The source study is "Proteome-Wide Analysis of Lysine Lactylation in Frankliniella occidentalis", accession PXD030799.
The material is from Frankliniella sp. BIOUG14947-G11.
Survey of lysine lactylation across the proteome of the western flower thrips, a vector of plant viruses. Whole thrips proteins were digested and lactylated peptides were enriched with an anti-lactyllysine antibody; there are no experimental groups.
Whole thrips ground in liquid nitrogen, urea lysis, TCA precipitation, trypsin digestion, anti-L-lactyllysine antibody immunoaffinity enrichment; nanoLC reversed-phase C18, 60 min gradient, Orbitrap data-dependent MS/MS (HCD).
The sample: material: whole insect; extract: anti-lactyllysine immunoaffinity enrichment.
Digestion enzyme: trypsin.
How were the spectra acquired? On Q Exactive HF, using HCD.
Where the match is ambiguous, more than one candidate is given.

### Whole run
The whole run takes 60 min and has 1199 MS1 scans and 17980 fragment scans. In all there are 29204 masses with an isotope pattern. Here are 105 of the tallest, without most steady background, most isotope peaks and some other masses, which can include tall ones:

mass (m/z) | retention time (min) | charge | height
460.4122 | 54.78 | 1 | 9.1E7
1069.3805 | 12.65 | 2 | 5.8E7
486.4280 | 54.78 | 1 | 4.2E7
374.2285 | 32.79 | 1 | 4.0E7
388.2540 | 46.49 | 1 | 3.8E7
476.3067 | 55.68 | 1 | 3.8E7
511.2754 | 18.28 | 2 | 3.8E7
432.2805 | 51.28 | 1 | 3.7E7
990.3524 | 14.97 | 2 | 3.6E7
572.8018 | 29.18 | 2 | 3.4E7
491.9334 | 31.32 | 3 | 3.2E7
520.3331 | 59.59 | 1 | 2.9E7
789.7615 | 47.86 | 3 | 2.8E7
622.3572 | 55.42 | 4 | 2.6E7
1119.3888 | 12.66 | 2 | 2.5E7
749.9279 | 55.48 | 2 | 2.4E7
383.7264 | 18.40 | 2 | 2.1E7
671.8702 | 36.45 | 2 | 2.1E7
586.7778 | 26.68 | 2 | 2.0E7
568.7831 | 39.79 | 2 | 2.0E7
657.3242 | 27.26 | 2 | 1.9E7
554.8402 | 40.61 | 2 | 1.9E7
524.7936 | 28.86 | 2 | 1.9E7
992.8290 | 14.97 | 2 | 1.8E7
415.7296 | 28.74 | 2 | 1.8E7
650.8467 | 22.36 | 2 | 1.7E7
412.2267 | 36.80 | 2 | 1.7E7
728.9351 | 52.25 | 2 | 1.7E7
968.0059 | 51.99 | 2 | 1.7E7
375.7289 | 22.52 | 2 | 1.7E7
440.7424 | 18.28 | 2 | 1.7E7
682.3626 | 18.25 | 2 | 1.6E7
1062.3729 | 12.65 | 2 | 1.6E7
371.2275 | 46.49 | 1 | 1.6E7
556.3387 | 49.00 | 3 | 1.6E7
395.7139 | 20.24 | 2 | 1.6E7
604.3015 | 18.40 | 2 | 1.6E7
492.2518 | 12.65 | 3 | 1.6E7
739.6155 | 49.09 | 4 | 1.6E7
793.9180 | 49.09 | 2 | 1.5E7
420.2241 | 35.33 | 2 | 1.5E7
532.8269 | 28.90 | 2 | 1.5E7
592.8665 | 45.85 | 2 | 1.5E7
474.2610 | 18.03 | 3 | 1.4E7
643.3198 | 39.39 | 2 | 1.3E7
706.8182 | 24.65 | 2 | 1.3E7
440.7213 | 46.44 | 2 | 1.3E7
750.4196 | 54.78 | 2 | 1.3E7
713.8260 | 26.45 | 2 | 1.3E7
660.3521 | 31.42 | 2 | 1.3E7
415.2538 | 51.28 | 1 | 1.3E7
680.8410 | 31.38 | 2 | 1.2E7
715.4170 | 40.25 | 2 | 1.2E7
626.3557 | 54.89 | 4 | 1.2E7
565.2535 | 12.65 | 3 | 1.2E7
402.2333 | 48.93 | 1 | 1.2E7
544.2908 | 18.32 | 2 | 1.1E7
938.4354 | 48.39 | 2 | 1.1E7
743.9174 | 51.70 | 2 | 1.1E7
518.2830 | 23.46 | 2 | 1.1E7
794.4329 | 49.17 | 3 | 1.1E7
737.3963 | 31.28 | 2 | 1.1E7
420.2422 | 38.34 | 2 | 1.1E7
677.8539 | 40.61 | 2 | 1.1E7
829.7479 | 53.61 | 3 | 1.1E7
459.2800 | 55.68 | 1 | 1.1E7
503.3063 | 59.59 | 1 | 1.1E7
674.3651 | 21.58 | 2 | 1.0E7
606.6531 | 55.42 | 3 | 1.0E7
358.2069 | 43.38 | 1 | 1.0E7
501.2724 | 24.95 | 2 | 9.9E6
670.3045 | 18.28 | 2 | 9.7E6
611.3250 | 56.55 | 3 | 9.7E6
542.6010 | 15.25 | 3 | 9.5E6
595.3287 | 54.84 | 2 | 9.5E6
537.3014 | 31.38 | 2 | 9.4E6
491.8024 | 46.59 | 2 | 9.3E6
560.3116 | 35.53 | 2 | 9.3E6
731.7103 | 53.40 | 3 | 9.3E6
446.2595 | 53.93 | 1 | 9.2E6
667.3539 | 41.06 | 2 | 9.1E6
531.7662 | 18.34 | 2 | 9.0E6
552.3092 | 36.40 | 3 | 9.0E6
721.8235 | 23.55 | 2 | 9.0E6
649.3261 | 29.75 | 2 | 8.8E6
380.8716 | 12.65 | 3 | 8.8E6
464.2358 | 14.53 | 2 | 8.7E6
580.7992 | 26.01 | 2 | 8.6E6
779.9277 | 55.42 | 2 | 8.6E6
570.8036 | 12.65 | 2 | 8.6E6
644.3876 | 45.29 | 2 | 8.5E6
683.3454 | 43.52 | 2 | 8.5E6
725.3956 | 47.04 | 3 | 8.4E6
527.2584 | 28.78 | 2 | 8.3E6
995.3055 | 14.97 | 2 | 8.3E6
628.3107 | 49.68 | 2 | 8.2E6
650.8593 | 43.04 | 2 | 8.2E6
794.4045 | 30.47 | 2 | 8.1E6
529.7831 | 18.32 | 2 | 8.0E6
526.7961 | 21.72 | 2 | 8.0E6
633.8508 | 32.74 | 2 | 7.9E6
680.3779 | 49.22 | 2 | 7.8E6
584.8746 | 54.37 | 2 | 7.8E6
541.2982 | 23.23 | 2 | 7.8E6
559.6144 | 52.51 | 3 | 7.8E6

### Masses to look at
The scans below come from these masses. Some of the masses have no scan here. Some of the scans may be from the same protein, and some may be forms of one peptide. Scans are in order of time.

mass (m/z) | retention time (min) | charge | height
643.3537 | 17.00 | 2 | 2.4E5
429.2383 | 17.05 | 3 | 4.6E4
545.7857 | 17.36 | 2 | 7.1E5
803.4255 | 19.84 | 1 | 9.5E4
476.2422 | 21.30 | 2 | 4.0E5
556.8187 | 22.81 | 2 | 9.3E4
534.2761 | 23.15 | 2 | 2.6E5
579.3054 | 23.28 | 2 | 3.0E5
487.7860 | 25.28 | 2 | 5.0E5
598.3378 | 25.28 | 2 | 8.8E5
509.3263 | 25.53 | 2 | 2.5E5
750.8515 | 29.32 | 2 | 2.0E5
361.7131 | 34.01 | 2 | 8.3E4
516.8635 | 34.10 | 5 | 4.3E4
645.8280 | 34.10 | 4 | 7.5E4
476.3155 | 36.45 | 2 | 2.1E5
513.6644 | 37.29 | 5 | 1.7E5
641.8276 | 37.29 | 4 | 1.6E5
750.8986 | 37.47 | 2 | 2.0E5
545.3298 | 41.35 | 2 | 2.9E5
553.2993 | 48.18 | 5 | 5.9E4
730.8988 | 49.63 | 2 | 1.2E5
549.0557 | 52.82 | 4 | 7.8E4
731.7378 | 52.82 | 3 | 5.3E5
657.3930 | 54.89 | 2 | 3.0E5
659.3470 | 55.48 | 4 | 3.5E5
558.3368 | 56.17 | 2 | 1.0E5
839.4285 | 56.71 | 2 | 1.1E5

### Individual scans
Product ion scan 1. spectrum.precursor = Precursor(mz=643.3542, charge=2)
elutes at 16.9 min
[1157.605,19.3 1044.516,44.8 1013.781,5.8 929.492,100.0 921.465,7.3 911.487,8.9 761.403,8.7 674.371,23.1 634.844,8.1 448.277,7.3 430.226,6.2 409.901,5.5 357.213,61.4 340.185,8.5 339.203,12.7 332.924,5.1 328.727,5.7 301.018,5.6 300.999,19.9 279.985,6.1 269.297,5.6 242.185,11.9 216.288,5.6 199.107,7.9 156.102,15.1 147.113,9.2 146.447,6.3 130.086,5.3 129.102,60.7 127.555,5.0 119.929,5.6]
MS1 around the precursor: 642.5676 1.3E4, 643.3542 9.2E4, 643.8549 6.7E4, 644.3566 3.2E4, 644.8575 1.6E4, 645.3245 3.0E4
Peak annotations: [(129.102, "y1-H2O"), (130.086, "y1-NH3"), (147.113, "y1"), (242.185, "b2"), (339.203, "b3-H2O"), (340.185, "b3-NH3"), (357.213, "b3"), (448.277, "y3"), (634.844, "p-NH3 2+"), (674.371, "y5"), (761.403, "y6"), (911.487, "y8-H2O"), (921.465, "b9-H2O"), (929.492, "y8"), (1044.516, "y9"), (1157.605, "y10")]
Leading candidate: KLDPASPETK[Lactyl]K, probability 0.90
Protein: Elongation factor 1-gamma (LOC113205514, A0A6J1S7G2, Frankliniella occidentalis)

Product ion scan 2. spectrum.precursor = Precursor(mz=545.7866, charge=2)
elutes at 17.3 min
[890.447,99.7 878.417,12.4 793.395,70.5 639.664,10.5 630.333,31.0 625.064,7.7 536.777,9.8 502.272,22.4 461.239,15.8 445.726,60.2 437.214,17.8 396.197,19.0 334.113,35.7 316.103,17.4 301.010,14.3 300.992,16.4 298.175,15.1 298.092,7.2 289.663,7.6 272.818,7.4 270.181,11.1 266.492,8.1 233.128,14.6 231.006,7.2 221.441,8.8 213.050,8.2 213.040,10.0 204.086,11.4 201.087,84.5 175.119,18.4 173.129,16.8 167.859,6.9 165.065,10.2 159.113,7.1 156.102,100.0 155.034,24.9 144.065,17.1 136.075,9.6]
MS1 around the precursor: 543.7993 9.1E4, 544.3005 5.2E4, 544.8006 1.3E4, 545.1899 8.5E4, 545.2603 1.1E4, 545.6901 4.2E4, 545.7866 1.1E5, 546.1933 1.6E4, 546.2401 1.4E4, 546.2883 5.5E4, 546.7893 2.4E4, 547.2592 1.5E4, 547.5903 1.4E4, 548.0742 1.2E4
Peak annotations: [(136.075, "immonium Y"), (173.129, "a1"), (175.119, "y1"), (270.181, "a2"), (298.175, "b2"), (437.214, "y7-NH3 2+"), (445.726, "y7 2+"), (461.239, "b3"), (502.272, "y4"), (536.777, "p-H2O 2+"), (630.333, "y5"), (793.395, "y6"), (890.447, "y7")]
Leading candidate: K[Lactyl]PYQNVNR, probability 0.90
Protein: Elongation factor 1-gamma (LOC113205514, A0A6J1S7G2, Frankliniella occidentalis)

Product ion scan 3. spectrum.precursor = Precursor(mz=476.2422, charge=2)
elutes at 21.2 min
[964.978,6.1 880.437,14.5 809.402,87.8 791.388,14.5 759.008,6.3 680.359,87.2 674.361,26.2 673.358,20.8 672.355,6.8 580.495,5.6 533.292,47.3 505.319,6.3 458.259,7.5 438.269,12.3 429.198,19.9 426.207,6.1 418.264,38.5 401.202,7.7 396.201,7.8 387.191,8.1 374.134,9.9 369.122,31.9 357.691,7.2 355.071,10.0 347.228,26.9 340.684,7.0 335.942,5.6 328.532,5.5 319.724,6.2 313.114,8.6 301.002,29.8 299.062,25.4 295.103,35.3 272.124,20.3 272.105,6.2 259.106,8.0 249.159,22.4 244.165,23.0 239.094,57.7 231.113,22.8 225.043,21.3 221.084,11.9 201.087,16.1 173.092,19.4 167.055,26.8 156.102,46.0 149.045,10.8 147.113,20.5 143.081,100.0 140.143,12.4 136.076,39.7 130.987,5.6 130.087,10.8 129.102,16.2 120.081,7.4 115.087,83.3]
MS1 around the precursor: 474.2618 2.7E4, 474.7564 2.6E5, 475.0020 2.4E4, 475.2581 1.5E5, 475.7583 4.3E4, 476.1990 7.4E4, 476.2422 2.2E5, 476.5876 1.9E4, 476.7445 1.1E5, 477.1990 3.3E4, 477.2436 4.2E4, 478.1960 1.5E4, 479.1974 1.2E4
Peak annotations: [(115.087, "a2"), (120.081, "immonium F"), (129.102, "y1-H2O"), (130.087, "y1-NH3"), (143.081, "b2"), (147.113, "y1"), (173.092, "AE-CO internal"), (201.087, "AE internal"), (272.124, "b3"), (340.684, "y5 2+"), (347.228, "y2"), (396.201, "y6-H2O 2+"), (418.264, "y3"), (533.292, "y4"), (680.359, "y5"), (791.388, "y6-H2O"), (809.402, "y6"), (880.437, "y7")]
Leading candidate: AAEFDAK[Lactyl]K, probability 0.90
Protein: Elongation factor 1-gamma (LOC113205514, A0A6J1S7G2, Frankliniella occidentalis)

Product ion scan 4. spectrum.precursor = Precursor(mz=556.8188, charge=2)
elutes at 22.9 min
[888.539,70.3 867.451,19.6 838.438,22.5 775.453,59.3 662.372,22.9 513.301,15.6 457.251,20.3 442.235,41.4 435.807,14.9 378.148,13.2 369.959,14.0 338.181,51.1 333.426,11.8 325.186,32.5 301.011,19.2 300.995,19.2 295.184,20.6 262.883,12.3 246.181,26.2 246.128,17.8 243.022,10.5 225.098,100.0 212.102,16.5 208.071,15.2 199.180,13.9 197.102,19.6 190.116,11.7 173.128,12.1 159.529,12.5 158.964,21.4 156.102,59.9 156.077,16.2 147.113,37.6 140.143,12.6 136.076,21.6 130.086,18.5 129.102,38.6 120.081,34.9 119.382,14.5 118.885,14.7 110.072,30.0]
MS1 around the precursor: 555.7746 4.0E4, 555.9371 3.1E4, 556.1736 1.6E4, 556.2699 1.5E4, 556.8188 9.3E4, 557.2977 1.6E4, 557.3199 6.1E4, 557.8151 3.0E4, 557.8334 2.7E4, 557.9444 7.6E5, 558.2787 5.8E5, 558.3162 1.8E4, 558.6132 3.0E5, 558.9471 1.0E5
Peak annotations: [(110.072, "immonium H"), (129.102, "y1-H2O"), (130.086, "y1-NH3"), (147.113, "y1"), (197.102, "a2"), (225.098, "b2"), (246.181, "y2"), (338.181, "b3"), (513.301, "y8 2+"), (662.372, "y5"), (775.453, "y6"), (867.451, "b7"), (888.539, "y7")]
Leading candidate: SHLLTK[Lactyl]DVK, probability 0.90
Protein: Calcium-binding mitochondrial carrier protein Aralar1 isoform X1 (LOC113205324, A0A9C6TWU1, Frankliniella occidentalis)

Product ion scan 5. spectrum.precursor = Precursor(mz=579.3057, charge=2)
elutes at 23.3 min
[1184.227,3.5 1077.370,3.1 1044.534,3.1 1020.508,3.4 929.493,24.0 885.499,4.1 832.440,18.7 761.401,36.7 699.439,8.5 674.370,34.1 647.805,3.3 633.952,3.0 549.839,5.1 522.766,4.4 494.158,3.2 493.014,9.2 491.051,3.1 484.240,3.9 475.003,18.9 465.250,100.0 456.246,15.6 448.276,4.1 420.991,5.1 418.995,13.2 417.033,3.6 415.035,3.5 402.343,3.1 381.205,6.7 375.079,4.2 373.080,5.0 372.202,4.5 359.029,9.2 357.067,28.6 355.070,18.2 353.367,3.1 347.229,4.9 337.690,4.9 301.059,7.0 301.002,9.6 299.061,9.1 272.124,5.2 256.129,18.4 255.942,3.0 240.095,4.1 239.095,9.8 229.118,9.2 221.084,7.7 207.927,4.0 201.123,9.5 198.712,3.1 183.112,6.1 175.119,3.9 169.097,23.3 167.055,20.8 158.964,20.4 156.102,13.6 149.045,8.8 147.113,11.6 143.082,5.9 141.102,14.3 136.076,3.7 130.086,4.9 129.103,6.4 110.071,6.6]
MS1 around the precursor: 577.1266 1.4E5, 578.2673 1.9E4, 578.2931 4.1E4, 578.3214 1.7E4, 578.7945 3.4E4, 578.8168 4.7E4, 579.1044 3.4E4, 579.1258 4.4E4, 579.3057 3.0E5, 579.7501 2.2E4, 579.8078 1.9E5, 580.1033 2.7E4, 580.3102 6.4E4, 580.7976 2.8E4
Compared with scan 1, this peptide measures about 128.10 Da lighter. Recurring here: scan 1's y1, y3, y5, y6 and y8. Shifted by that mass: scan 1's b3 to 229.118 (b2 here).
Peak annotations: [(129.103, "y1-H2O"), (130.086, "y1-NH3"), (141.102, "PA-CO internal"), (147.113, "y1"), (169.097, "PA internal"), (201.123, "a2"), (229.118, "b2"), (256.129, "PAS internal"), (337.690, "y5 2+"), (347.229, "y2"), (372.202, "y6-H2O 2+"), (381.205, "y6 2+"), (448.276, "y3"), (456.246, "y8-H2O 2+"), (465.250, "y8 2+"), (484.240, "b5"), (522.766, "y9 2+"), (674.370, "y5"), (761.401, "y6"), (832.440, "y7"), (929.493, "y8")]
Leading candidate: LDPASPETK[Lactyl]K, probability 0.90
Protein: Elongation factor 1-gamma (LOC113205514, A0A6J1S7G2, Frankliniella occidentalis)

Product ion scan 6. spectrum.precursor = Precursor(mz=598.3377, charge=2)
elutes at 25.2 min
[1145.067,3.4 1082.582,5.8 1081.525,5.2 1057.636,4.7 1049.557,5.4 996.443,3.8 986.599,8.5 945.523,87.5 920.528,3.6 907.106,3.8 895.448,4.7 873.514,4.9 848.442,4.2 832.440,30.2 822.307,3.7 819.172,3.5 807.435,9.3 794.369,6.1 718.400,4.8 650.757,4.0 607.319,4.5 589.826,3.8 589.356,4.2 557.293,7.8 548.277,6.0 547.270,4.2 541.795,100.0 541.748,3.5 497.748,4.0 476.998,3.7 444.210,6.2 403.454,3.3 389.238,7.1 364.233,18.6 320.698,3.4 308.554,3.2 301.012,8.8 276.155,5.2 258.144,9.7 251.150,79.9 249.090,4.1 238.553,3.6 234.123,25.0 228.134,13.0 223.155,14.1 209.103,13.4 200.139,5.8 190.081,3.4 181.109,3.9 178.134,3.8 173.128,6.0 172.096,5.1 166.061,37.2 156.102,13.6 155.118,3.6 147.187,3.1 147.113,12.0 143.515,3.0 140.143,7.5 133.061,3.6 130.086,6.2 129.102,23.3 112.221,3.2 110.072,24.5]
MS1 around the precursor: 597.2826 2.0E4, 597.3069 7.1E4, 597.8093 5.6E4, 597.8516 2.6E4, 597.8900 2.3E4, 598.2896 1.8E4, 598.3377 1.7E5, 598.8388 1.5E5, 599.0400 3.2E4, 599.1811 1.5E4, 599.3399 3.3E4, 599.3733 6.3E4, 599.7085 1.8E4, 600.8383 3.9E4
Peak annotations: [(110.072, "immonium H"), (129.102, "y1-H2O"), (130.086, "y1-NH3"), (147.113, "y1"), (200.139, "LN-CO internal"), (223.155, "a2"), (228.134, "LN internal"), (251.150, "b2"), (258.144, "y2-H2O"), (276.155, "y2"), (364.233, "b3"), (389.238, "y3"), (444.210, "NEK[Lactyl] internal"), (541.795, "y8 2+"), (557.293, "LNEK[Lactyl] internal"), (589.356, "y4"), (589.826, "p-NH3 2+"), (607.319, "b5"), (718.400, "y5"), (807.435, "b6"), (832.440, "y6"), (945.523, "y7"), (1049.557, "b8"), (1082.582, "y8")]
Leading candidate: IHLNEK[Lactyl]IEK, probability 0.90
Protein: CDGSH iron-sulfur domain-containing protein 2 homologue (LOC113204050, A0A6J1S102, Frankliniella occidentalis)

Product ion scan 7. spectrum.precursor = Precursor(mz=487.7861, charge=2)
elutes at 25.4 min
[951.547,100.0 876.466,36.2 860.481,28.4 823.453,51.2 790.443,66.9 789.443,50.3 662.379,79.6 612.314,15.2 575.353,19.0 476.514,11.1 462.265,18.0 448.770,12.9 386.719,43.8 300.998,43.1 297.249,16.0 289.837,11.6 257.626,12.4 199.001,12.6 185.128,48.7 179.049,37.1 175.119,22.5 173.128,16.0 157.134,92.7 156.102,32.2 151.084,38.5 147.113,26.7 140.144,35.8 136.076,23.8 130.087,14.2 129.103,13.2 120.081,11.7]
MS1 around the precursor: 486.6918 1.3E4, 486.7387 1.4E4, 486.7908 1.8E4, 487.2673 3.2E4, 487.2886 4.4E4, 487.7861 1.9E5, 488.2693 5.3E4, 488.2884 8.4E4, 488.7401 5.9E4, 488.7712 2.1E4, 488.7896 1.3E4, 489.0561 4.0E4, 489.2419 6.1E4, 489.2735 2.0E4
Peak annotations: [(157.134, "a2"), (175.119, "y1"), (185.128, "b2"), (386.719, "y6-H2O 2+"), (462.265, "y3"), (575.353, "y4"), (662.379, "y5"), (790.443, "y6")]
Leading candidate: ALQSLK[Lactyl]SR, probability 0.75 or another sequence or form, probability 0.25
Protein: 40S ribosomal protein S10 (LOC113207294, A0A6J1SEG3, Frankliniella occidentalis), if the peptide is right

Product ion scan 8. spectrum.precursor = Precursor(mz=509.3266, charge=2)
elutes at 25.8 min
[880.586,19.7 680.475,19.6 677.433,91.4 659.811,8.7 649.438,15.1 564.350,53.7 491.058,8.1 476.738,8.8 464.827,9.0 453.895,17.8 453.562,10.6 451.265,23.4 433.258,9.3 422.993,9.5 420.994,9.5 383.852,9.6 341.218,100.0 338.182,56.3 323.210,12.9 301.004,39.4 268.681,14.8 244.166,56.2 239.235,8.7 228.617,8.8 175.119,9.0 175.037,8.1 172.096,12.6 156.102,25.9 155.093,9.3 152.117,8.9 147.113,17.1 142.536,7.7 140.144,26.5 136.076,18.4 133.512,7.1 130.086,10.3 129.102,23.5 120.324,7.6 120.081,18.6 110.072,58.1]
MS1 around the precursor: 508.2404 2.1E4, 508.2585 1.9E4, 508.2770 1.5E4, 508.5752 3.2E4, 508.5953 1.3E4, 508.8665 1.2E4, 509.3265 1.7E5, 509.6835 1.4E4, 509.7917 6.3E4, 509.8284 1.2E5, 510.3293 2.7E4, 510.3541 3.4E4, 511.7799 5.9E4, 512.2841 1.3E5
Peak annotations: [(110.072, "immonium H"), (129.102, "y1-H2O"), (130.086, "y1-NH3"), (147.113, "y1"), (244.166, "y2"), (323.210, "y3-H2O"), (338.182, "b2"), (341.218, "y3"), (433.258, "b3-H2O"), (451.265, "b3"), (564.350, "b4"), (649.438, "a5"), (677.433, "b5"), (680.475, "y6"), (880.586, "y7")]
Leading candidate: HK[Lactyl]IILPPK, probability 0.50 or HK[Lactyl]ILLPPK, probability 0.40
Mass alone cannot separate the I and L versions.
Protein: H(+)-transporting two-sector ATPase (LOC113203977, A0A6J1S7P8, Frankliniella occidentalis)

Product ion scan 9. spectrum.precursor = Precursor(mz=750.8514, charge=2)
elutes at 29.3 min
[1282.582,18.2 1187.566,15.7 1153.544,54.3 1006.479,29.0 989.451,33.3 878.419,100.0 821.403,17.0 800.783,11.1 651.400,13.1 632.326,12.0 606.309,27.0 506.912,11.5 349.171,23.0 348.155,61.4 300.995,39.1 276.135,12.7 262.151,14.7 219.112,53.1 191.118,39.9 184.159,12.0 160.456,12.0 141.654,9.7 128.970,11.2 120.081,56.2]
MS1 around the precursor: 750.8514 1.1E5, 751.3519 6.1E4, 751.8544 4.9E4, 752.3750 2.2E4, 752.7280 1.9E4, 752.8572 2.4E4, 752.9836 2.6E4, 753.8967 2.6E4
Peak annotations: [(120.081, "immonium F"), (191.118, "a2"), (219.112, "b2"), (276.135, "FQ internal"), (348.155, "b3"), (349.171, "y3"), (606.309, "y5"), (821.403, "y7"), (878.419, "y8"), (989.451, "y9-NH3"), (1006.479, "y9"), (1153.544, "y10"), (1282.582, "y11")]
Leading candidate: FAEFQGSQGK[Lactyl]DSK, probability 0.90
Protein: Elongation factor 1-gamma (LOC113205514, A0A6J1S7G2, Frankliniella occidentalis)

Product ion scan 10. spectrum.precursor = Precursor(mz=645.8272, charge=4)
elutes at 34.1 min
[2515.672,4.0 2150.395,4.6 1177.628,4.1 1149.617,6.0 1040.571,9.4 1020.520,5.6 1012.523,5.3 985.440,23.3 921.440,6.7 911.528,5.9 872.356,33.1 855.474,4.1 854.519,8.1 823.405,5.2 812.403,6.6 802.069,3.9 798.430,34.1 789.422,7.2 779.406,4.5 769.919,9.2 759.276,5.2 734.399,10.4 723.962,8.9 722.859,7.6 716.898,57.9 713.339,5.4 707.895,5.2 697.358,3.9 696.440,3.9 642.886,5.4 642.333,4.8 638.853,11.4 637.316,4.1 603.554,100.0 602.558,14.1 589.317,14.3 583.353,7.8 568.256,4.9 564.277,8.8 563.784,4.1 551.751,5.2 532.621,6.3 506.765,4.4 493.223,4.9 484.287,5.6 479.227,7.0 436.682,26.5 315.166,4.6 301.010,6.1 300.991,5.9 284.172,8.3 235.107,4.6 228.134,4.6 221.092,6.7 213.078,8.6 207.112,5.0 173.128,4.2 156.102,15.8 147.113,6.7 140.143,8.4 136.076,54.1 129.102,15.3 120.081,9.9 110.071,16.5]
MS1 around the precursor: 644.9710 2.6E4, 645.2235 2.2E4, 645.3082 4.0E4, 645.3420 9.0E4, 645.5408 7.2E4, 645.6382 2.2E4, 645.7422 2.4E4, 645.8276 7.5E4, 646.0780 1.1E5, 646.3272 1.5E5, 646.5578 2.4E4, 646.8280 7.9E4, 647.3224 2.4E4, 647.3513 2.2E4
Peak annotations: [(110.071, "immonium H"), (129.102, "y1-H2O"), (136.076, "immonium Y"), (147.113, "y1"), (221.092, "YG internal"), (284.172, "y2"), (436.682, "b9 2+"), (484.287, "y3"), (493.223, "b10 2+"), (532.621, "y13 3+"), (583.353, "y4"), (589.317, "y9 2+"), (638.853, "y10 2+"), (696.440, "y5"), (707.895, "y12-H2O 2+"), (716.898, "y12 2+"), (789.422, "y13-H2O 2+"), (798.430, "y13 2+"), (872.356, "b9"), (911.528, "y7"), (921.440, "b10-CH4SO"), (985.440, "b10"), (1040.571, "y8"), (1177.628, "y9")]
Leading candidate: IGSHM[Oxidation]TGGDLYGVVHENTLVK[Lactyl]HK, probability 0.90
Protein: H(+)-transporting two-sector ATPase (LOC113203977, A0A6J1S7P8, Frankliniella occidentalis)

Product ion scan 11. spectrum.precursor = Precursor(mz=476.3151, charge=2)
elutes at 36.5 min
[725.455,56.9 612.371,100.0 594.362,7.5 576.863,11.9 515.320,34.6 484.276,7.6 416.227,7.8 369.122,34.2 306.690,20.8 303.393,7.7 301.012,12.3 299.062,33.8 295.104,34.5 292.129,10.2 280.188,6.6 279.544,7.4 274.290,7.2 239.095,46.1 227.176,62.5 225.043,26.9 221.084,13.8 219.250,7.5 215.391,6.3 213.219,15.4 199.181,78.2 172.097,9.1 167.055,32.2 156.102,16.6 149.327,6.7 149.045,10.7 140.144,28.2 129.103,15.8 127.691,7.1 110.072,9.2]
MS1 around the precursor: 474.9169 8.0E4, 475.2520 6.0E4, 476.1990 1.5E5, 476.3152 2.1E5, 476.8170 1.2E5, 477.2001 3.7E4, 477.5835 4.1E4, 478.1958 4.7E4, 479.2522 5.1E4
Peak annotations: [(129.103, "y1-H2O"), (199.181, "a2"), (227.176, "b2"), (306.690, "y5 2+"), (515.320, "y4"), (612.371, "y5"), (725.455, "y6")]
Leading candidate: IILPPK[Lactyl]AK, probability 0.20 or ILLPPK[Lactyl]AK, probability 0.20 or another sequence or form, probability 0.60
Mass alone cannot separate the I and L versions.
Protein: H(+)-transporting two-sector ATPase (LOC113203977, A0A6J1S7P8, Frankliniella occidentalis), if the peptide is right

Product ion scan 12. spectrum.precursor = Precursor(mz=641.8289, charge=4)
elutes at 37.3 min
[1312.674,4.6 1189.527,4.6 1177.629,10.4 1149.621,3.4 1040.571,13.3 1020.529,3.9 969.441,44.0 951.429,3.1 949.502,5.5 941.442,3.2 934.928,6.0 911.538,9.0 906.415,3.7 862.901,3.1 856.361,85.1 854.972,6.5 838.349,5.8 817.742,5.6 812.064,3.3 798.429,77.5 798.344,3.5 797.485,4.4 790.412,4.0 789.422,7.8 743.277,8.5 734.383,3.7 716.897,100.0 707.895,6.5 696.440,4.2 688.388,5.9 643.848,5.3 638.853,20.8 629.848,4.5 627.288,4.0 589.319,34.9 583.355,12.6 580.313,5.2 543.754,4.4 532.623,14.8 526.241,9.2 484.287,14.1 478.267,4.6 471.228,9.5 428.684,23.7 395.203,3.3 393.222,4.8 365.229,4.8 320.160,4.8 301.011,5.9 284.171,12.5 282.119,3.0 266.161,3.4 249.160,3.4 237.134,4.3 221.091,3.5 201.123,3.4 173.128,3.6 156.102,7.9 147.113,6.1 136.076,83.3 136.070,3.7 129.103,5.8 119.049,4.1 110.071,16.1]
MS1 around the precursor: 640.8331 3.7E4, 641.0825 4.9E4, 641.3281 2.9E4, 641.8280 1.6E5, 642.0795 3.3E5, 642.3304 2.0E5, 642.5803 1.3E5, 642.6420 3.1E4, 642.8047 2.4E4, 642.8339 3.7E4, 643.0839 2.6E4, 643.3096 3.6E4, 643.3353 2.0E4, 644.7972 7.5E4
Relative to scan 10, this peptide measures about 15.99 Da lighter. Recurring here: that scan's y7, y8, y9, y9 2+, y10 2+, y12 2+, y13 2+ and y13 3+. Shifted by that mass, divided by the ion's charge: scan 10's b9 to 856.361, b9 2+ to 428.684, b10 to 969.441.
Peak annotations: [(110.071, "immonium H"), (129.103, "y1-H2O"), (136.076, "immonium Y"), (147.113, "y1"), (221.091, "YG internal"), (237.134, "VH internal"), (266.161, "y2-H2O"), (282.119, "GSH internal"), (284.171, "y2"), (320.160, "YGV internal"), (393.222, "GVVH internal"), (395.203, "b4"), (428.684, "b9 2+"), (478.267, "y12 3+"), (484.287, "y3"), (526.241, "b5"), (532.623, "y13 3+"), (580.313, "y9-H2O 2+"), (583.355, "y4"), (589.319, "y9 2+"), (627.288, "b6"), (629.848, "y10-H2O 2+"), (638.853, "y10 2+"), (688.388, "y11 2+"), (696.440, "y5"), (707.895, "y12-H2O 2+"), (716.897, "y12 2+"), (789.422, "y13-H2O 2+"), (797.485, "y6"), (798.429, "y13 2+"), (817.742, "y22 3+"), (838.349, "b9-H2O"), (854.972, "y14 2+"), (856.361, "b9"), (911.538, "y7"), (934.928, "b18 2+"), (951.429, "b10-H2O"), (969.441, "b10"), (1040.571, "y8"), (1177.629, "y9"), (1189.527, "b12")]
Leading candidate: IGSHMTGGDLYGVVHENTLVK[Lactyl]HK, probability 0.90
Protein: H(+)-transporting two-sector ATPase (LOC113203977, A0A6J1S7P8, Frankliniella occidentalis)

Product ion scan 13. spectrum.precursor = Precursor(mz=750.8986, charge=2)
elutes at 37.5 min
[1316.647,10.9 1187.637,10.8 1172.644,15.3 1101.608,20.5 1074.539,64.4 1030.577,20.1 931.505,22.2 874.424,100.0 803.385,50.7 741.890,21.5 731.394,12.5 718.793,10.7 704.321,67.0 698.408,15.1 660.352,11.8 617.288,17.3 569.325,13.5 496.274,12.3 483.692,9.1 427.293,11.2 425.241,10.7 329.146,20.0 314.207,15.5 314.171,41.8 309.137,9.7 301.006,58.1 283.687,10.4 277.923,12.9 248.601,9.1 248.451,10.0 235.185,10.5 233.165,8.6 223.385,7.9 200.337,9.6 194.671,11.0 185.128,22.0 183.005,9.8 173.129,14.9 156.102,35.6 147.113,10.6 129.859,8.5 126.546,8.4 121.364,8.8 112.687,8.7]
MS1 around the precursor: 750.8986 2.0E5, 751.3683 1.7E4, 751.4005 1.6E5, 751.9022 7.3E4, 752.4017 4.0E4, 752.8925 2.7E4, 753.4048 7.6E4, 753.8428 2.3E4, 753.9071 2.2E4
Peak annotations: [(185.128, "b2"), (314.171, "b3"), (314.207, "IK[Lactyl] internal"), (617.288, "y5"), (698.408, "b6"), (704.321, "y6"), (741.890, "p-H2O 2+"), (803.385, "y7"), (874.424, "y8"), (1074.539, "y9")]
Leading candidate: LAEIK[Lactyl]AVSSPEER, probability 0.90
Protein: Calcium-binding mitochondrial carrier protein Aralar1 isoform X1 (LOC113205324, A0A9C6TWU1, Frankliniella occidentalis)

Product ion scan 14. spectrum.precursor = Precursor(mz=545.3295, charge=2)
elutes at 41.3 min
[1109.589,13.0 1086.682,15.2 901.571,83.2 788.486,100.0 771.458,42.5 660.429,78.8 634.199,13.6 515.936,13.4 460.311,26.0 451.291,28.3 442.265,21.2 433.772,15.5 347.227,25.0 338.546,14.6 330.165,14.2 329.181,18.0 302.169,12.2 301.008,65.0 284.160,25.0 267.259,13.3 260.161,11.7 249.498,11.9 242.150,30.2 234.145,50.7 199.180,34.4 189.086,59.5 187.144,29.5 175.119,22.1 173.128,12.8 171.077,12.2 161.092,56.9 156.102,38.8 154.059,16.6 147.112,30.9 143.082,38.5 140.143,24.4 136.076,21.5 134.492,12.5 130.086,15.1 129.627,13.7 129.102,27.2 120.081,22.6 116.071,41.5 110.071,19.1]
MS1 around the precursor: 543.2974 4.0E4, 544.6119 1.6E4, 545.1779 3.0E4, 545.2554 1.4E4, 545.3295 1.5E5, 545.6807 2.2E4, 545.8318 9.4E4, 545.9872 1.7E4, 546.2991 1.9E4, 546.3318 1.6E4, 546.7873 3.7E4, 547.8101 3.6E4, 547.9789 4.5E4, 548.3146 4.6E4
Peak annotations: [(129.102, "y1-H2O"), (130.086, "y1-NH3"), (147.112, "y1"), (161.092, "a2"), (171.077, "b2-H2O"), (189.086, "b2"), (234.145, "y2"), (242.150, "LQ internal"), (284.160, "b3-H2O"), (302.169, "b3"), (329.181, "QK[Lactyl] internal"), (347.227, "y3"), (442.265, "LQK[Lactyl] internal"), (451.291, "y7 2+"), (460.311, "y4"), (660.429, "y5"), (771.458, "y6-NH3"), (788.486, "y6"), (901.571, "y7")]
Leading candidate: STLQK[Lactyl]ILSK, probability 0.90
Protein: Fumarylacetoacetase (LOC113212922, A0A6J1T1Y1, Frankliniella occidentalis)

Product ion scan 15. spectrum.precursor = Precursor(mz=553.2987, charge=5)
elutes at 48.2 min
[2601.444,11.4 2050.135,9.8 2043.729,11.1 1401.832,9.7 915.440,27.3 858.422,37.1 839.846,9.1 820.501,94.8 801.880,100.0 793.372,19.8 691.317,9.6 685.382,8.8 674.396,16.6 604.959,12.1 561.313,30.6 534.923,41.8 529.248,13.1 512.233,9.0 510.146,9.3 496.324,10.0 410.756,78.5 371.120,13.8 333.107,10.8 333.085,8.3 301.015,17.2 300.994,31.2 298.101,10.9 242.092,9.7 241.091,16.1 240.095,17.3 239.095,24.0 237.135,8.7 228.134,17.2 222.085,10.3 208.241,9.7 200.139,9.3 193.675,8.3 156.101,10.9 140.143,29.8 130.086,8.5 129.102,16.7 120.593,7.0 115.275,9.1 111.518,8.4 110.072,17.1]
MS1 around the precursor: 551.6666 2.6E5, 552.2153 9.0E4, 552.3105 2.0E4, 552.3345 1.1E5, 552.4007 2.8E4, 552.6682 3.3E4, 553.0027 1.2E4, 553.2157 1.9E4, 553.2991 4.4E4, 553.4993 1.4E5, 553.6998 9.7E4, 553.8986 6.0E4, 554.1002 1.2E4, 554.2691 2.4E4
Peak annotations: [(110.072, "immonium H"), (129.102, "y1-H2O"), (130.086, "y1-NH3"), (200.139, "LN-CO internal"), (228.134, "LN internal"), (237.135, "HV internal"), (410.756, "y7 2+"), (496.324, "y4"), (512.233, "PDLAD internal"), (534.923, "b13 3+"), (561.313, "PNLHV internal"), (674.396, "PNLHVI internal"), (793.372, "b13-NH3 2+"), (801.880, "b13 2+"), (820.501, "y7"), (858.422, "b14 2+"), (915.440, "b15 2+")]
Leading candidate: K[Lactyl]DFHEPKHPDLADLNIPNLHVIK, probability 0.20 or KDFHEPK[Lactyl]HPDLADLNIPNLHVIK, probability 0.10 or another sequence or form, probability 0.70
The peaks do not settle the modification site.
Protein: 40S ribosomal protein S10 (LOC113207294, A0A6J1SEG3, Frankliniella occidentalis), if the peptide is right

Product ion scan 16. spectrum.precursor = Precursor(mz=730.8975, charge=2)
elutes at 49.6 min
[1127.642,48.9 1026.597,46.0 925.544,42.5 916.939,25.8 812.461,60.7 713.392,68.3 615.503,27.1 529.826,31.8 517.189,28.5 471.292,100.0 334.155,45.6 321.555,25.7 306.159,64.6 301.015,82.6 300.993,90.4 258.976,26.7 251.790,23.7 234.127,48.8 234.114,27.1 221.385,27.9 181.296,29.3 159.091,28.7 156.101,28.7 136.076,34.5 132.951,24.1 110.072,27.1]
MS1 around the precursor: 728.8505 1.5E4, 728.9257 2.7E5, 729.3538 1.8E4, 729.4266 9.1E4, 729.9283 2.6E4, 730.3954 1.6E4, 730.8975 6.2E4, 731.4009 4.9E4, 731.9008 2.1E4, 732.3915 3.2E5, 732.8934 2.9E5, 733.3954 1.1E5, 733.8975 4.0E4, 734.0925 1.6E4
Peak annotations: [(159.091, "immonium W"), (306.159, "a2"), (334.155, "b2"), (471.292, "y4"), (713.392, "y6"), (812.461, "y7"), (925.544, "y8"), (1026.597, "y9"), (1127.642, "y10")]
Leading candidate: WFTTIVNQPQVK, probability 0.99
Protein: Elongation factor 1-gamma (LOC113205514, A0A6J1S7G2, Frankliniella occidentalis)

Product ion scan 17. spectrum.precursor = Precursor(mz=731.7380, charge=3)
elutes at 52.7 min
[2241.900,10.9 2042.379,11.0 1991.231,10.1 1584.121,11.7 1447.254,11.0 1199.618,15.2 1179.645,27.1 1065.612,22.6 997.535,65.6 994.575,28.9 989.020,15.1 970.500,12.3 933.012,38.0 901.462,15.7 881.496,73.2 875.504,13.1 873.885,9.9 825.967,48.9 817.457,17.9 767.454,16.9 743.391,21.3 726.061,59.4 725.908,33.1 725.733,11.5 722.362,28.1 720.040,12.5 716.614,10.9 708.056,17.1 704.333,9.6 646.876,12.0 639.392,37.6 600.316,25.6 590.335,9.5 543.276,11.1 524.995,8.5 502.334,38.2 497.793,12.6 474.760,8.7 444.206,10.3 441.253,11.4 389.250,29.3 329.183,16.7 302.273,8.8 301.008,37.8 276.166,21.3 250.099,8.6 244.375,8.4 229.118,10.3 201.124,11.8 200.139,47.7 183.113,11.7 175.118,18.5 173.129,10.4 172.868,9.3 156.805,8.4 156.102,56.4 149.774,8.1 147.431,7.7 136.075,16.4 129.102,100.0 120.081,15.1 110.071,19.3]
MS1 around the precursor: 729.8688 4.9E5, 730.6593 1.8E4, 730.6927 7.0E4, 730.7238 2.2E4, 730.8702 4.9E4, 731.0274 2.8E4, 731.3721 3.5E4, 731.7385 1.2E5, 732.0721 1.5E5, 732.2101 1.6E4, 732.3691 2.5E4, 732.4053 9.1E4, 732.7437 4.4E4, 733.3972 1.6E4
Peak annotations: [(110.071, "immonium H"), (175.118, "y1"), (183.113, "b2-NH3"), (200.139, "b2"), (276.166, "y2"), (329.183, "b3"), (389.250, "y3"), (441.253, "y7 2+"), (444.206, "b4"), (497.793, "y8 2+"), (502.334, "y4"), (543.276, "b5"), (590.335, "y10 2+"), (600.316, "b11 2+"), (639.392, "y5"), (646.876, "y11 2+"), (708.056, "y18 3+"), (725.733, "p-H2O 3+"), (725.908, "y13 2+"), (726.061, "p-NH3 3+"), (743.391, "b6"), (767.454, "y6"), (817.457, "y14-NH3 2+"), (825.967, "y14 2+"), (875.504, "y15 2+"), (881.496, "y7"), (901.462, "b8"), (933.012, "y16 2+"), (989.020, "y17-NH3 2+"), (994.575, "y8"), (997.535, "y17 2+"), (1065.612, "y9"), (1179.645, "y10"), (1199.618, "b11")]
Leading candidate: AKEDVK[Lactyl]SALNALNQHLLTR, probability 0.90
Protein: Elongation factor 1-gamma (LOC113205514, A0A6J1S7G2, Frankliniella occidentalis)

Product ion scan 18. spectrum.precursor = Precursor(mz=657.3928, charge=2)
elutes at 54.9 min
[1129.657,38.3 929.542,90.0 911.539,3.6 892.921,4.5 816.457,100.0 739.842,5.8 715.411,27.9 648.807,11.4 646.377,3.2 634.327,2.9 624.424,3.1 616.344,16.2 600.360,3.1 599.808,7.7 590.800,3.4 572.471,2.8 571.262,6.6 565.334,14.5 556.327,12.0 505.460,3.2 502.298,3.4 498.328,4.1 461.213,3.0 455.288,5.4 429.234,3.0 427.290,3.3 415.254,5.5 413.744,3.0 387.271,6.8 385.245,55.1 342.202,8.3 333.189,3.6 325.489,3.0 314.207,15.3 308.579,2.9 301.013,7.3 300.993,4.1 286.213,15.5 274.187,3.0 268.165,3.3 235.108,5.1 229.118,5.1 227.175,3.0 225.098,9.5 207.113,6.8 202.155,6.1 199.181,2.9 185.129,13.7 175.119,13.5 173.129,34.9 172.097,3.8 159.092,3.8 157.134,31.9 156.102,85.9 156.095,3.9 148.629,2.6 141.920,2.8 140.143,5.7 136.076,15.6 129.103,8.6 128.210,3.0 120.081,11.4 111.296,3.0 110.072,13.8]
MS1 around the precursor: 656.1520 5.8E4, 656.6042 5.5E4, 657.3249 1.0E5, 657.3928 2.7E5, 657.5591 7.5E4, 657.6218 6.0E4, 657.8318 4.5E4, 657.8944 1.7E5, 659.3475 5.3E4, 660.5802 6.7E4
Peak annotations: [(157.134, "a2"), (175.119, "y1"), (185.129, "b2"), (229.118, "DL internal"), (274.187, "y2"), (286.213, "IK[Lactyl]-CO internal"), (314.207, "IK[Lactyl] internal"), (385.245, "b3"), (387.271, "y3"), (415.254, "K[Lactyl]LT internal"), (427.290, "IK[Lactyl]L internal"), (498.328, "b4"), (502.298, "y4"), (556.327, "y9-H2O 2+"), (565.334, "y9 2+"), (616.344, "y5"), (715.411, "y6"), (816.457, "y7"), (911.539, "y8-H2O"), (929.542, "y8"), (1129.657, "y9")]
Leading candidate: AIK[Lactyl]LTVNDLVR, probability 0.90
Protein: Calcium-binding mitochondrial carrier protein Aralar1 isoform X1 (LOC113205324, A0A9C6TWU1, Frankliniella occidentalis)

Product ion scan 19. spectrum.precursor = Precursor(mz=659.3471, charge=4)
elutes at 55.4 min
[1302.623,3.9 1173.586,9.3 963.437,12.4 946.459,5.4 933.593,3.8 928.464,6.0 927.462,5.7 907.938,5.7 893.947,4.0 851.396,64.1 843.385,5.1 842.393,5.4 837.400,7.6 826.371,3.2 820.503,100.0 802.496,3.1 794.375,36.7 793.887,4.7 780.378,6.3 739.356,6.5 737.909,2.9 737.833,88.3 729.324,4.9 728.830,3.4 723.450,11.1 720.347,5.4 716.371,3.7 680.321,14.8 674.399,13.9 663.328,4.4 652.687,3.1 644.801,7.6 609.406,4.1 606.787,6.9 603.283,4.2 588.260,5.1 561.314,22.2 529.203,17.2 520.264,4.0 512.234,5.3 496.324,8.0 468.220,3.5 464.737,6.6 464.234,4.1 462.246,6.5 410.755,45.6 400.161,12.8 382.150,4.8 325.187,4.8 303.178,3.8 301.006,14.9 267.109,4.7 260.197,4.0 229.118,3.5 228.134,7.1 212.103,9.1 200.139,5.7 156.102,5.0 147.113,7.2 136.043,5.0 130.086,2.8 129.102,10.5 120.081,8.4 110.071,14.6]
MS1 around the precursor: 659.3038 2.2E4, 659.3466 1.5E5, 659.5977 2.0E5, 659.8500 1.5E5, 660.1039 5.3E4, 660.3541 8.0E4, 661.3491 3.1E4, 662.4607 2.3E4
Peak annotations: [(110.071, "immonium H"), (120.081, "immonium F"), (129.102, "y1-H2O"), (130.086, "y1-NH3"), (147.113, "y1"), (200.139, "LN-CO internal"), (212.103, "PN internal"), (228.134, "LN internal"), (229.118, "DL internal"), (260.197, "y2"), (267.109, "HE internal"), (325.187, "NIP internal"), (382.150, "b3-H2O"), (400.161, "b3"), (410.755, "y7 2+"), (462.246, "PNLH internal"), (496.324, "y4"), (512.234, "PDLAD internal"), (529.203, "b4"), (561.314, "PNLHV internal"), (588.260, "b9 2+"), (609.406, "y5"), (644.801, "b10 2+"), (674.399, "PNLHVI internal"), (680.321, "b11 2+"), (723.450, "y6"), (728.830, "b12-H2O 2+"), (729.324, "b12-NH3 2+"), (737.833, "b12 2+"), (794.375, "b13 2+"), (820.503, "y7"), (826.371, "b6"), (842.393, "b14-H2O 2+"), (851.396, "b14 2+"), (907.938, "b15 2+"), (933.593, "y8"), (963.437, "b7")]
Leading candidate: DFHEPK[Lactyl]HPDLADLNIPNLHVIK, probability 0.90
Protein: 40S ribosomal protein S10 (LOC113207294, A0A6J1SEG3, Frankliniella occidentalis)

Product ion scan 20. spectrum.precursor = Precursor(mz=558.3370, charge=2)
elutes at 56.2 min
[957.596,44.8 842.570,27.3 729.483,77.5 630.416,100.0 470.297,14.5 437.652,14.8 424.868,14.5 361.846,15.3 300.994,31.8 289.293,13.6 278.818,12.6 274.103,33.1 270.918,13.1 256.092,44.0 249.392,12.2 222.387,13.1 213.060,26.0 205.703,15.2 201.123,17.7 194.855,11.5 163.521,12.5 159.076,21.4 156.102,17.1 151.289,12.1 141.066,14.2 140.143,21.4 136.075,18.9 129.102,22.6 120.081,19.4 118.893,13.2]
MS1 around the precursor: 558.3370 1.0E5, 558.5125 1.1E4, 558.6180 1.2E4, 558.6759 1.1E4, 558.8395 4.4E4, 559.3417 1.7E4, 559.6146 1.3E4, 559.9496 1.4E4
Peak annotations: [(129.102, "y1-H2O"), (141.066, "b2-H2O"), (159.076, "b2"), (256.092, "b3-H2O"), (274.103, "b3"), (470.297, "y8-H2O 2+"), (630.416, "y5"), (729.483, "y6"), (842.570, "y7"), (957.596, "y8")]
Leading candidate: GTDLVGK[Lactyl]LLK, probability 0.35 or another sequence or form, probability 0.65
Protein: Dynein heavy chain, cytoplasmic (LOC113206660, A0A6J1SC63, Frankliniella occidentalis), if the peptide is right

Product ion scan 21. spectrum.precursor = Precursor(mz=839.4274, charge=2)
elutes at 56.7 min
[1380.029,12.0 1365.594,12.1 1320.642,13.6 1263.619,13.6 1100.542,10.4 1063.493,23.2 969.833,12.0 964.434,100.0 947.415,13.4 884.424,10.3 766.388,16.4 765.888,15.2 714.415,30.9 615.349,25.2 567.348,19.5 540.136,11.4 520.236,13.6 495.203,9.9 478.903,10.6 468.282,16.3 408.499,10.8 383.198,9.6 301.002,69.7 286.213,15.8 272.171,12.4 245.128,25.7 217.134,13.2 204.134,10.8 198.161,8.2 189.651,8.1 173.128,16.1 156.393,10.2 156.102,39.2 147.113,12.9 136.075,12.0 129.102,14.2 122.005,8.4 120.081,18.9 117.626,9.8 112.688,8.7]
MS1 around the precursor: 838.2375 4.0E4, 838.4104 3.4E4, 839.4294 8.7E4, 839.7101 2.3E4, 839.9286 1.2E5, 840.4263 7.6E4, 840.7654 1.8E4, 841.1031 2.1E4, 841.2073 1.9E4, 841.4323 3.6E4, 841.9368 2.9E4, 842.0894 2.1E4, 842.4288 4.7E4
Peak annotations: [(120.081, "immonium F"), (129.102, "y1-H2O"), (147.113, "y1"), (204.134, "y2"), (217.134, "a2"), (245.128, "b2"), (468.282, "PLGK[Lactyl] internal"), (520.236, "y5"), (567.348, "PLGK[Lactyl]V internal"), (615.349, "b5"), (714.415, "b6"), (765.888, "y14 2+"), (766.388, "y14 2+ isotope"), (947.415, "y9-NH3"), (964.434, "y9"), (1263.619, "y11"), (1320.642, "y12")]
Leading candidate: FPLGK[Lactyl]VPAFESNDGK, probability 0.90
Protein: Elongation factor 1-gamma (LOC113205514, A0A6J1S7G2, Frankliniella occidentalis)

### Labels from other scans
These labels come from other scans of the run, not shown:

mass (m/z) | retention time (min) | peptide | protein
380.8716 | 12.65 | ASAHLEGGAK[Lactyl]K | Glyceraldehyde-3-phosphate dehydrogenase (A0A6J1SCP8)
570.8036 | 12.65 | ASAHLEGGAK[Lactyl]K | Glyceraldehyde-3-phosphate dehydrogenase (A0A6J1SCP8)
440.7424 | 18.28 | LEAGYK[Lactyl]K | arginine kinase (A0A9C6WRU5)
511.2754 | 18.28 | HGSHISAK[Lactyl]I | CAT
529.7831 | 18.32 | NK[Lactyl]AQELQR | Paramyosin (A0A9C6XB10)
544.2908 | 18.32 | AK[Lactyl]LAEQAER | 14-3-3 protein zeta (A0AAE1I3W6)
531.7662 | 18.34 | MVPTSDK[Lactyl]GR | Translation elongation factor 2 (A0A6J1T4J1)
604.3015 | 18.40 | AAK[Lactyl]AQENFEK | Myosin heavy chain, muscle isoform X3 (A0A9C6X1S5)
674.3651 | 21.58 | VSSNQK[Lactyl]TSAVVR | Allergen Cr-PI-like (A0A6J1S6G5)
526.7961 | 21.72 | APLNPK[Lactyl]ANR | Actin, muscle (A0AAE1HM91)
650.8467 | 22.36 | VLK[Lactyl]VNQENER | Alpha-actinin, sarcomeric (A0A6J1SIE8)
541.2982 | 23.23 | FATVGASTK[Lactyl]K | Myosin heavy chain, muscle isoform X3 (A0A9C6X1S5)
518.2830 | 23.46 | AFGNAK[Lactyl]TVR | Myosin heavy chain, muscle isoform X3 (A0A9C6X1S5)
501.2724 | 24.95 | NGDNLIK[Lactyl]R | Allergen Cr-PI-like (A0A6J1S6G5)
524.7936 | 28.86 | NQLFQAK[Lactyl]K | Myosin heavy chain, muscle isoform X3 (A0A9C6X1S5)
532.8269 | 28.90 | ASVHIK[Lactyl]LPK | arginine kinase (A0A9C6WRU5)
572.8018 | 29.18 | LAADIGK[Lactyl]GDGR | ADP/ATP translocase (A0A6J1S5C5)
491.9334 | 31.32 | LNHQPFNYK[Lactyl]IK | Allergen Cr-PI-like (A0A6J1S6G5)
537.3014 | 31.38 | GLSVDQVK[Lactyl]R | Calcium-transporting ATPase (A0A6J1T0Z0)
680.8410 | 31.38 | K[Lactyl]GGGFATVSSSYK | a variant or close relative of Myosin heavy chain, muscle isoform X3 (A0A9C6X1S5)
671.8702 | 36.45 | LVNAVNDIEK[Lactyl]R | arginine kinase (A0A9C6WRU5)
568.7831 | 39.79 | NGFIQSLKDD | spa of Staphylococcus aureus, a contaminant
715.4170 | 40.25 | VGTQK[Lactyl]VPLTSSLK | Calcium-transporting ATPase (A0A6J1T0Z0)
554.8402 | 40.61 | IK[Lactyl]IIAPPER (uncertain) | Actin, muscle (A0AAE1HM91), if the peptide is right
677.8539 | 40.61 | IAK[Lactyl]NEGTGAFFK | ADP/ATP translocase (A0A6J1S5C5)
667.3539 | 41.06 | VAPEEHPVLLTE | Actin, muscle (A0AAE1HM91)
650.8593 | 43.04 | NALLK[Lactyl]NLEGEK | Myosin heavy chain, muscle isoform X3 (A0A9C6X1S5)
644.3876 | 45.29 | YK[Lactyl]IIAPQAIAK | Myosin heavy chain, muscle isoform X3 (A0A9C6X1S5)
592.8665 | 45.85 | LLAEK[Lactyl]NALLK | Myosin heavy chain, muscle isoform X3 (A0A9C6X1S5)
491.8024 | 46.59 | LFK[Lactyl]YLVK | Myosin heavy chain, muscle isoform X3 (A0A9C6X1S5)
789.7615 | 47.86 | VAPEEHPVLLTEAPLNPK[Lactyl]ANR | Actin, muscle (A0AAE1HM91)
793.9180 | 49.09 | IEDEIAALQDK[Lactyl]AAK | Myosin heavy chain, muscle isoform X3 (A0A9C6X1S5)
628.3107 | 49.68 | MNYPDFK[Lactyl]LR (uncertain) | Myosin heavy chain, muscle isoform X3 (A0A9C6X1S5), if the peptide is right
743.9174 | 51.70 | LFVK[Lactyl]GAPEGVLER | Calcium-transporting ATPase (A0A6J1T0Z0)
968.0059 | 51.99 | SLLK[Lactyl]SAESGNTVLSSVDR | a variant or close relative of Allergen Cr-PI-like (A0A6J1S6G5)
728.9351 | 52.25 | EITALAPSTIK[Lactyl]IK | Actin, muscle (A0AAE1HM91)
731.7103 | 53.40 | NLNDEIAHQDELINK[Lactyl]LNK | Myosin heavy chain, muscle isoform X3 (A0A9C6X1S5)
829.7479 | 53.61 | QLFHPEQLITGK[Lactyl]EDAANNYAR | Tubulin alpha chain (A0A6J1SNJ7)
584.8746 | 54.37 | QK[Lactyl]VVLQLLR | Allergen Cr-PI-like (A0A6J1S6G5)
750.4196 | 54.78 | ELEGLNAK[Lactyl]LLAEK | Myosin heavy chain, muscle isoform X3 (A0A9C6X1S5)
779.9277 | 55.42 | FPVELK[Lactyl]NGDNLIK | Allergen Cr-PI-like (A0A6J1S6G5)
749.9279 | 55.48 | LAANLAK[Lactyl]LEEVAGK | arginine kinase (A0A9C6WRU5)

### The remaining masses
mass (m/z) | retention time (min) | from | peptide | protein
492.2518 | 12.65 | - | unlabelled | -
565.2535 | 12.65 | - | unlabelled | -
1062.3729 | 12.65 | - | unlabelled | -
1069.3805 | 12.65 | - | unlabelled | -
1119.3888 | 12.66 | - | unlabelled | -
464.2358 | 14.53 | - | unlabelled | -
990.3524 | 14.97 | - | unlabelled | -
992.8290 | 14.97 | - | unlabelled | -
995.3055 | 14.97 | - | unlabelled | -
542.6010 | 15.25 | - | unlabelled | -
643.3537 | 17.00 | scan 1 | KLDPASPETK[Lactyl]K | Elongation factor 1-gamma (A0A6J1S7G2)
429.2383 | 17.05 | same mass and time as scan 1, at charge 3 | KLDPASPETK[Lactyl]K | Elongation factor 1-gamma (A0A6J1S7G2)
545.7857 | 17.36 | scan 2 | K[Lactyl]PYQNVNR | Elongation factor 1-gamma (A0A6J1S7G2)
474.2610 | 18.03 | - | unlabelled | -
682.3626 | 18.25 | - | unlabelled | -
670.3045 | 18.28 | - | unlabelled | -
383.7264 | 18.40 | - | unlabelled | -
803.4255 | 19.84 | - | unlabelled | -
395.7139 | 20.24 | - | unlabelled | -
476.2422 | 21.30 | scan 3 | AAEFDAK[Lactyl]K | Elongation factor 1-gamma (A0A6J1S7G2)
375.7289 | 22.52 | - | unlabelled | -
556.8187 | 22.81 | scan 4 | SHLLTK[Lactyl]DVK | Calcium-binding mitochondrial carrier protein Aralar1 isoform X1 (A0A9C6TWU1)
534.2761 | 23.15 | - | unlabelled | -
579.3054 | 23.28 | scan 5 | LDPASPETK[Lactyl]K | Elongation factor 1-gamma (A0A6J1S7G2)
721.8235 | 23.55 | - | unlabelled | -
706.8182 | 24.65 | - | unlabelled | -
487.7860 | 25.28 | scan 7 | ALQSLK[Lactyl]SR (uncertain) | 40S ribosomal protein S10 (A0A6J1SEG3), if the peptide is right
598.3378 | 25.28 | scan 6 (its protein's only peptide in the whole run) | IHLNEK[Lactyl]IEK | CDGSH iron-sulfur domain-containing protein 2 homologue (A0A6J1S102) (rests on one peptide)
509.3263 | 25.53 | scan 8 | HK[Lactyl]IILPPK (I or L uncertain) | H(+)-transporting two-sector ATPase (A0A6J1S7P8)
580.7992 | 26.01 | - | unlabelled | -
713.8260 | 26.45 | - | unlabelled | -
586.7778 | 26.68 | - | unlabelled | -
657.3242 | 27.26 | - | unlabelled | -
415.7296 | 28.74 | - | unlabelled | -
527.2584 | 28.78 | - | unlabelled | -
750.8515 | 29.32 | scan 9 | FAEFQGSQGK[Lactyl]DSK | Elongation factor 1-gamma (A0A6J1S7G2)
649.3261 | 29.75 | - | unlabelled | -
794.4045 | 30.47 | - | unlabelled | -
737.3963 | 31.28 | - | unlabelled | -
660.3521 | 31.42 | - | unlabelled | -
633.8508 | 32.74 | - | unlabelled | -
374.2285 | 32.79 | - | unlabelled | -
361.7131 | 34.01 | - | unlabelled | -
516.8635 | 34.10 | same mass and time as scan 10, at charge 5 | IGSHM[Oxidation]TGGDLYGVVHENTLVK[Lactyl]HK | H(+)-transporting two-sector ATPase (A0A6J1S7P8)
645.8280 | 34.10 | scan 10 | IGSHM[Oxidation]TGGDLYGVVHENTLVK[Lactyl]HK | H(+)-transporting two-sector ATPase (A0A6J1S7P8)
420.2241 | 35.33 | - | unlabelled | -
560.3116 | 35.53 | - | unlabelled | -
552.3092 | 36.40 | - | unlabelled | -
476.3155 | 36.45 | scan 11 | IILPPK[Lactyl]AK (only a guess) | H(+)-transporting two-sector ATPase (A0A6J1S7P8), if the peptide is right
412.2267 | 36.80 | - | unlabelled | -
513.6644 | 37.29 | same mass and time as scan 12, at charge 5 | IGSHMTGGDLYGVVHENTLVK[Lactyl]HK | H(+)-transporting two-sector ATPase (A0A6J1S7P8)
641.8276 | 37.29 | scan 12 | IGSHMTGGDLYGVVHENTLVK[Lactyl]HK | H(+)-transporting two-sector ATPase (A0A6J1S7P8)
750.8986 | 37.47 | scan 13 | LAEIK[Lactyl]AVSSPEER | Calcium-binding mitochondrial carrier protein Aralar1 isoform X1 (A0A9C6TWU1)
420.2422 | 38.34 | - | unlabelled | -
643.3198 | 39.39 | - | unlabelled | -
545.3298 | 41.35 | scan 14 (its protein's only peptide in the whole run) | STLQK[Lactyl]ILSK | Fumarylacetoacetase (A0A6J1T1Y1) (rests on one peptide)
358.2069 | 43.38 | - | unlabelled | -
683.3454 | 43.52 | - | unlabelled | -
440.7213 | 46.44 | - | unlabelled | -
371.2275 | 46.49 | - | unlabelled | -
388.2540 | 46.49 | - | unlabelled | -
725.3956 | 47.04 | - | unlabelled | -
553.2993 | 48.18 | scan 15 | K[Lactyl]DFHEPKHPDLADLNIPNLHVIK (only a guess) | 40S ribosomal protein S10 (A0A6J1SEG3), if the peptide is right
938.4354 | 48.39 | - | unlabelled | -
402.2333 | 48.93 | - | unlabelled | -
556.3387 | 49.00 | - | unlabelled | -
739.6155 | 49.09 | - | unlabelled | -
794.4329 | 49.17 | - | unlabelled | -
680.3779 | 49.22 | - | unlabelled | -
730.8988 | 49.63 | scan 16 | WFTTIVNQPQVK | Elongation factor 1-gamma (A0A6J1S7G2)
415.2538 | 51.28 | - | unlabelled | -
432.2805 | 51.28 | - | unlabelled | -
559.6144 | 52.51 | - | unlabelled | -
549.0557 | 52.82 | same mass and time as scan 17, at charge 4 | AKEDVK[Lactyl]SALNALNQHLLTR | Elongation factor 1-gamma (A0A6J1S7G2)
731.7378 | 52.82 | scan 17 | AKEDVK[Lactyl]SALNALNQHLLTR | Elongation factor 1-gamma (A0A6J1S7G2)
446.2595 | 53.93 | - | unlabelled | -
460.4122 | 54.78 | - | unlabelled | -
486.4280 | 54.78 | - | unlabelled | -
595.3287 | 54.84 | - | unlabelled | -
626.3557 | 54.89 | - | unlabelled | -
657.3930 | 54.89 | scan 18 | AIK[Lactyl]LTVNDLVR | Calcium-binding mitochondrial carrier protein Aralar1 isoform X1 (A0A9C6TWU1)
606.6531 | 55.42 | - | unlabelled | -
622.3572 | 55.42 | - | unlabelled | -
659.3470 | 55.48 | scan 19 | DFHEPK[Lactyl]HPDLADLNIPNLHVIK | 40S ribosomal protein S10 (A0A6J1SEG3)
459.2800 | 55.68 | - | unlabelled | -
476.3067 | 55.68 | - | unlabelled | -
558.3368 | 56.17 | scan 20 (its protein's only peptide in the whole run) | GTDLVGK[Lactyl]LLK (only a guess) | Dynein heavy chain, cytoplasmic (A0A6J1SC63), if the peptide is right (rests on one peptide)
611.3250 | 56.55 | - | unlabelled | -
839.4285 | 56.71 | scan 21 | FPLGK[Lactyl]VPAFESNDGK | Elongation factor 1-gamma (A0A6J1S7G2)
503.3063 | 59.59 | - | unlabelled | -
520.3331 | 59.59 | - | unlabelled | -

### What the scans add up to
- Scans 1, 2, 3, 5, 9, 16, 17 and 21: 8 peptides of Elongation factor 1-gamma (LOC113205514, A0A6J1S7G2, Frankliniella occidentalis). These scans cover residues 50-64, 128-146, 179-198, 210-230 and 393-403 of its 428 residues.
- Scans 4, 13 and 18: 3 peptides of Calcium-binding mitochondrial carrier protein Aralar1 isoform X1 (LOC113205324, A0A9C6TWU1, Frankliniella occidentalis). These scans cover residues 249-257, 377-389 and 475-485 of its 744 residues.
- Scans 8, 10 and 12: 2 peptides of H(+)-transporting two-sector ATPase (LOC113203977, A0A6J1S7P8, Frankliniella occidentalis). These scans cover residues 138-166 of its 612 residues. Scan 11 may belong here too.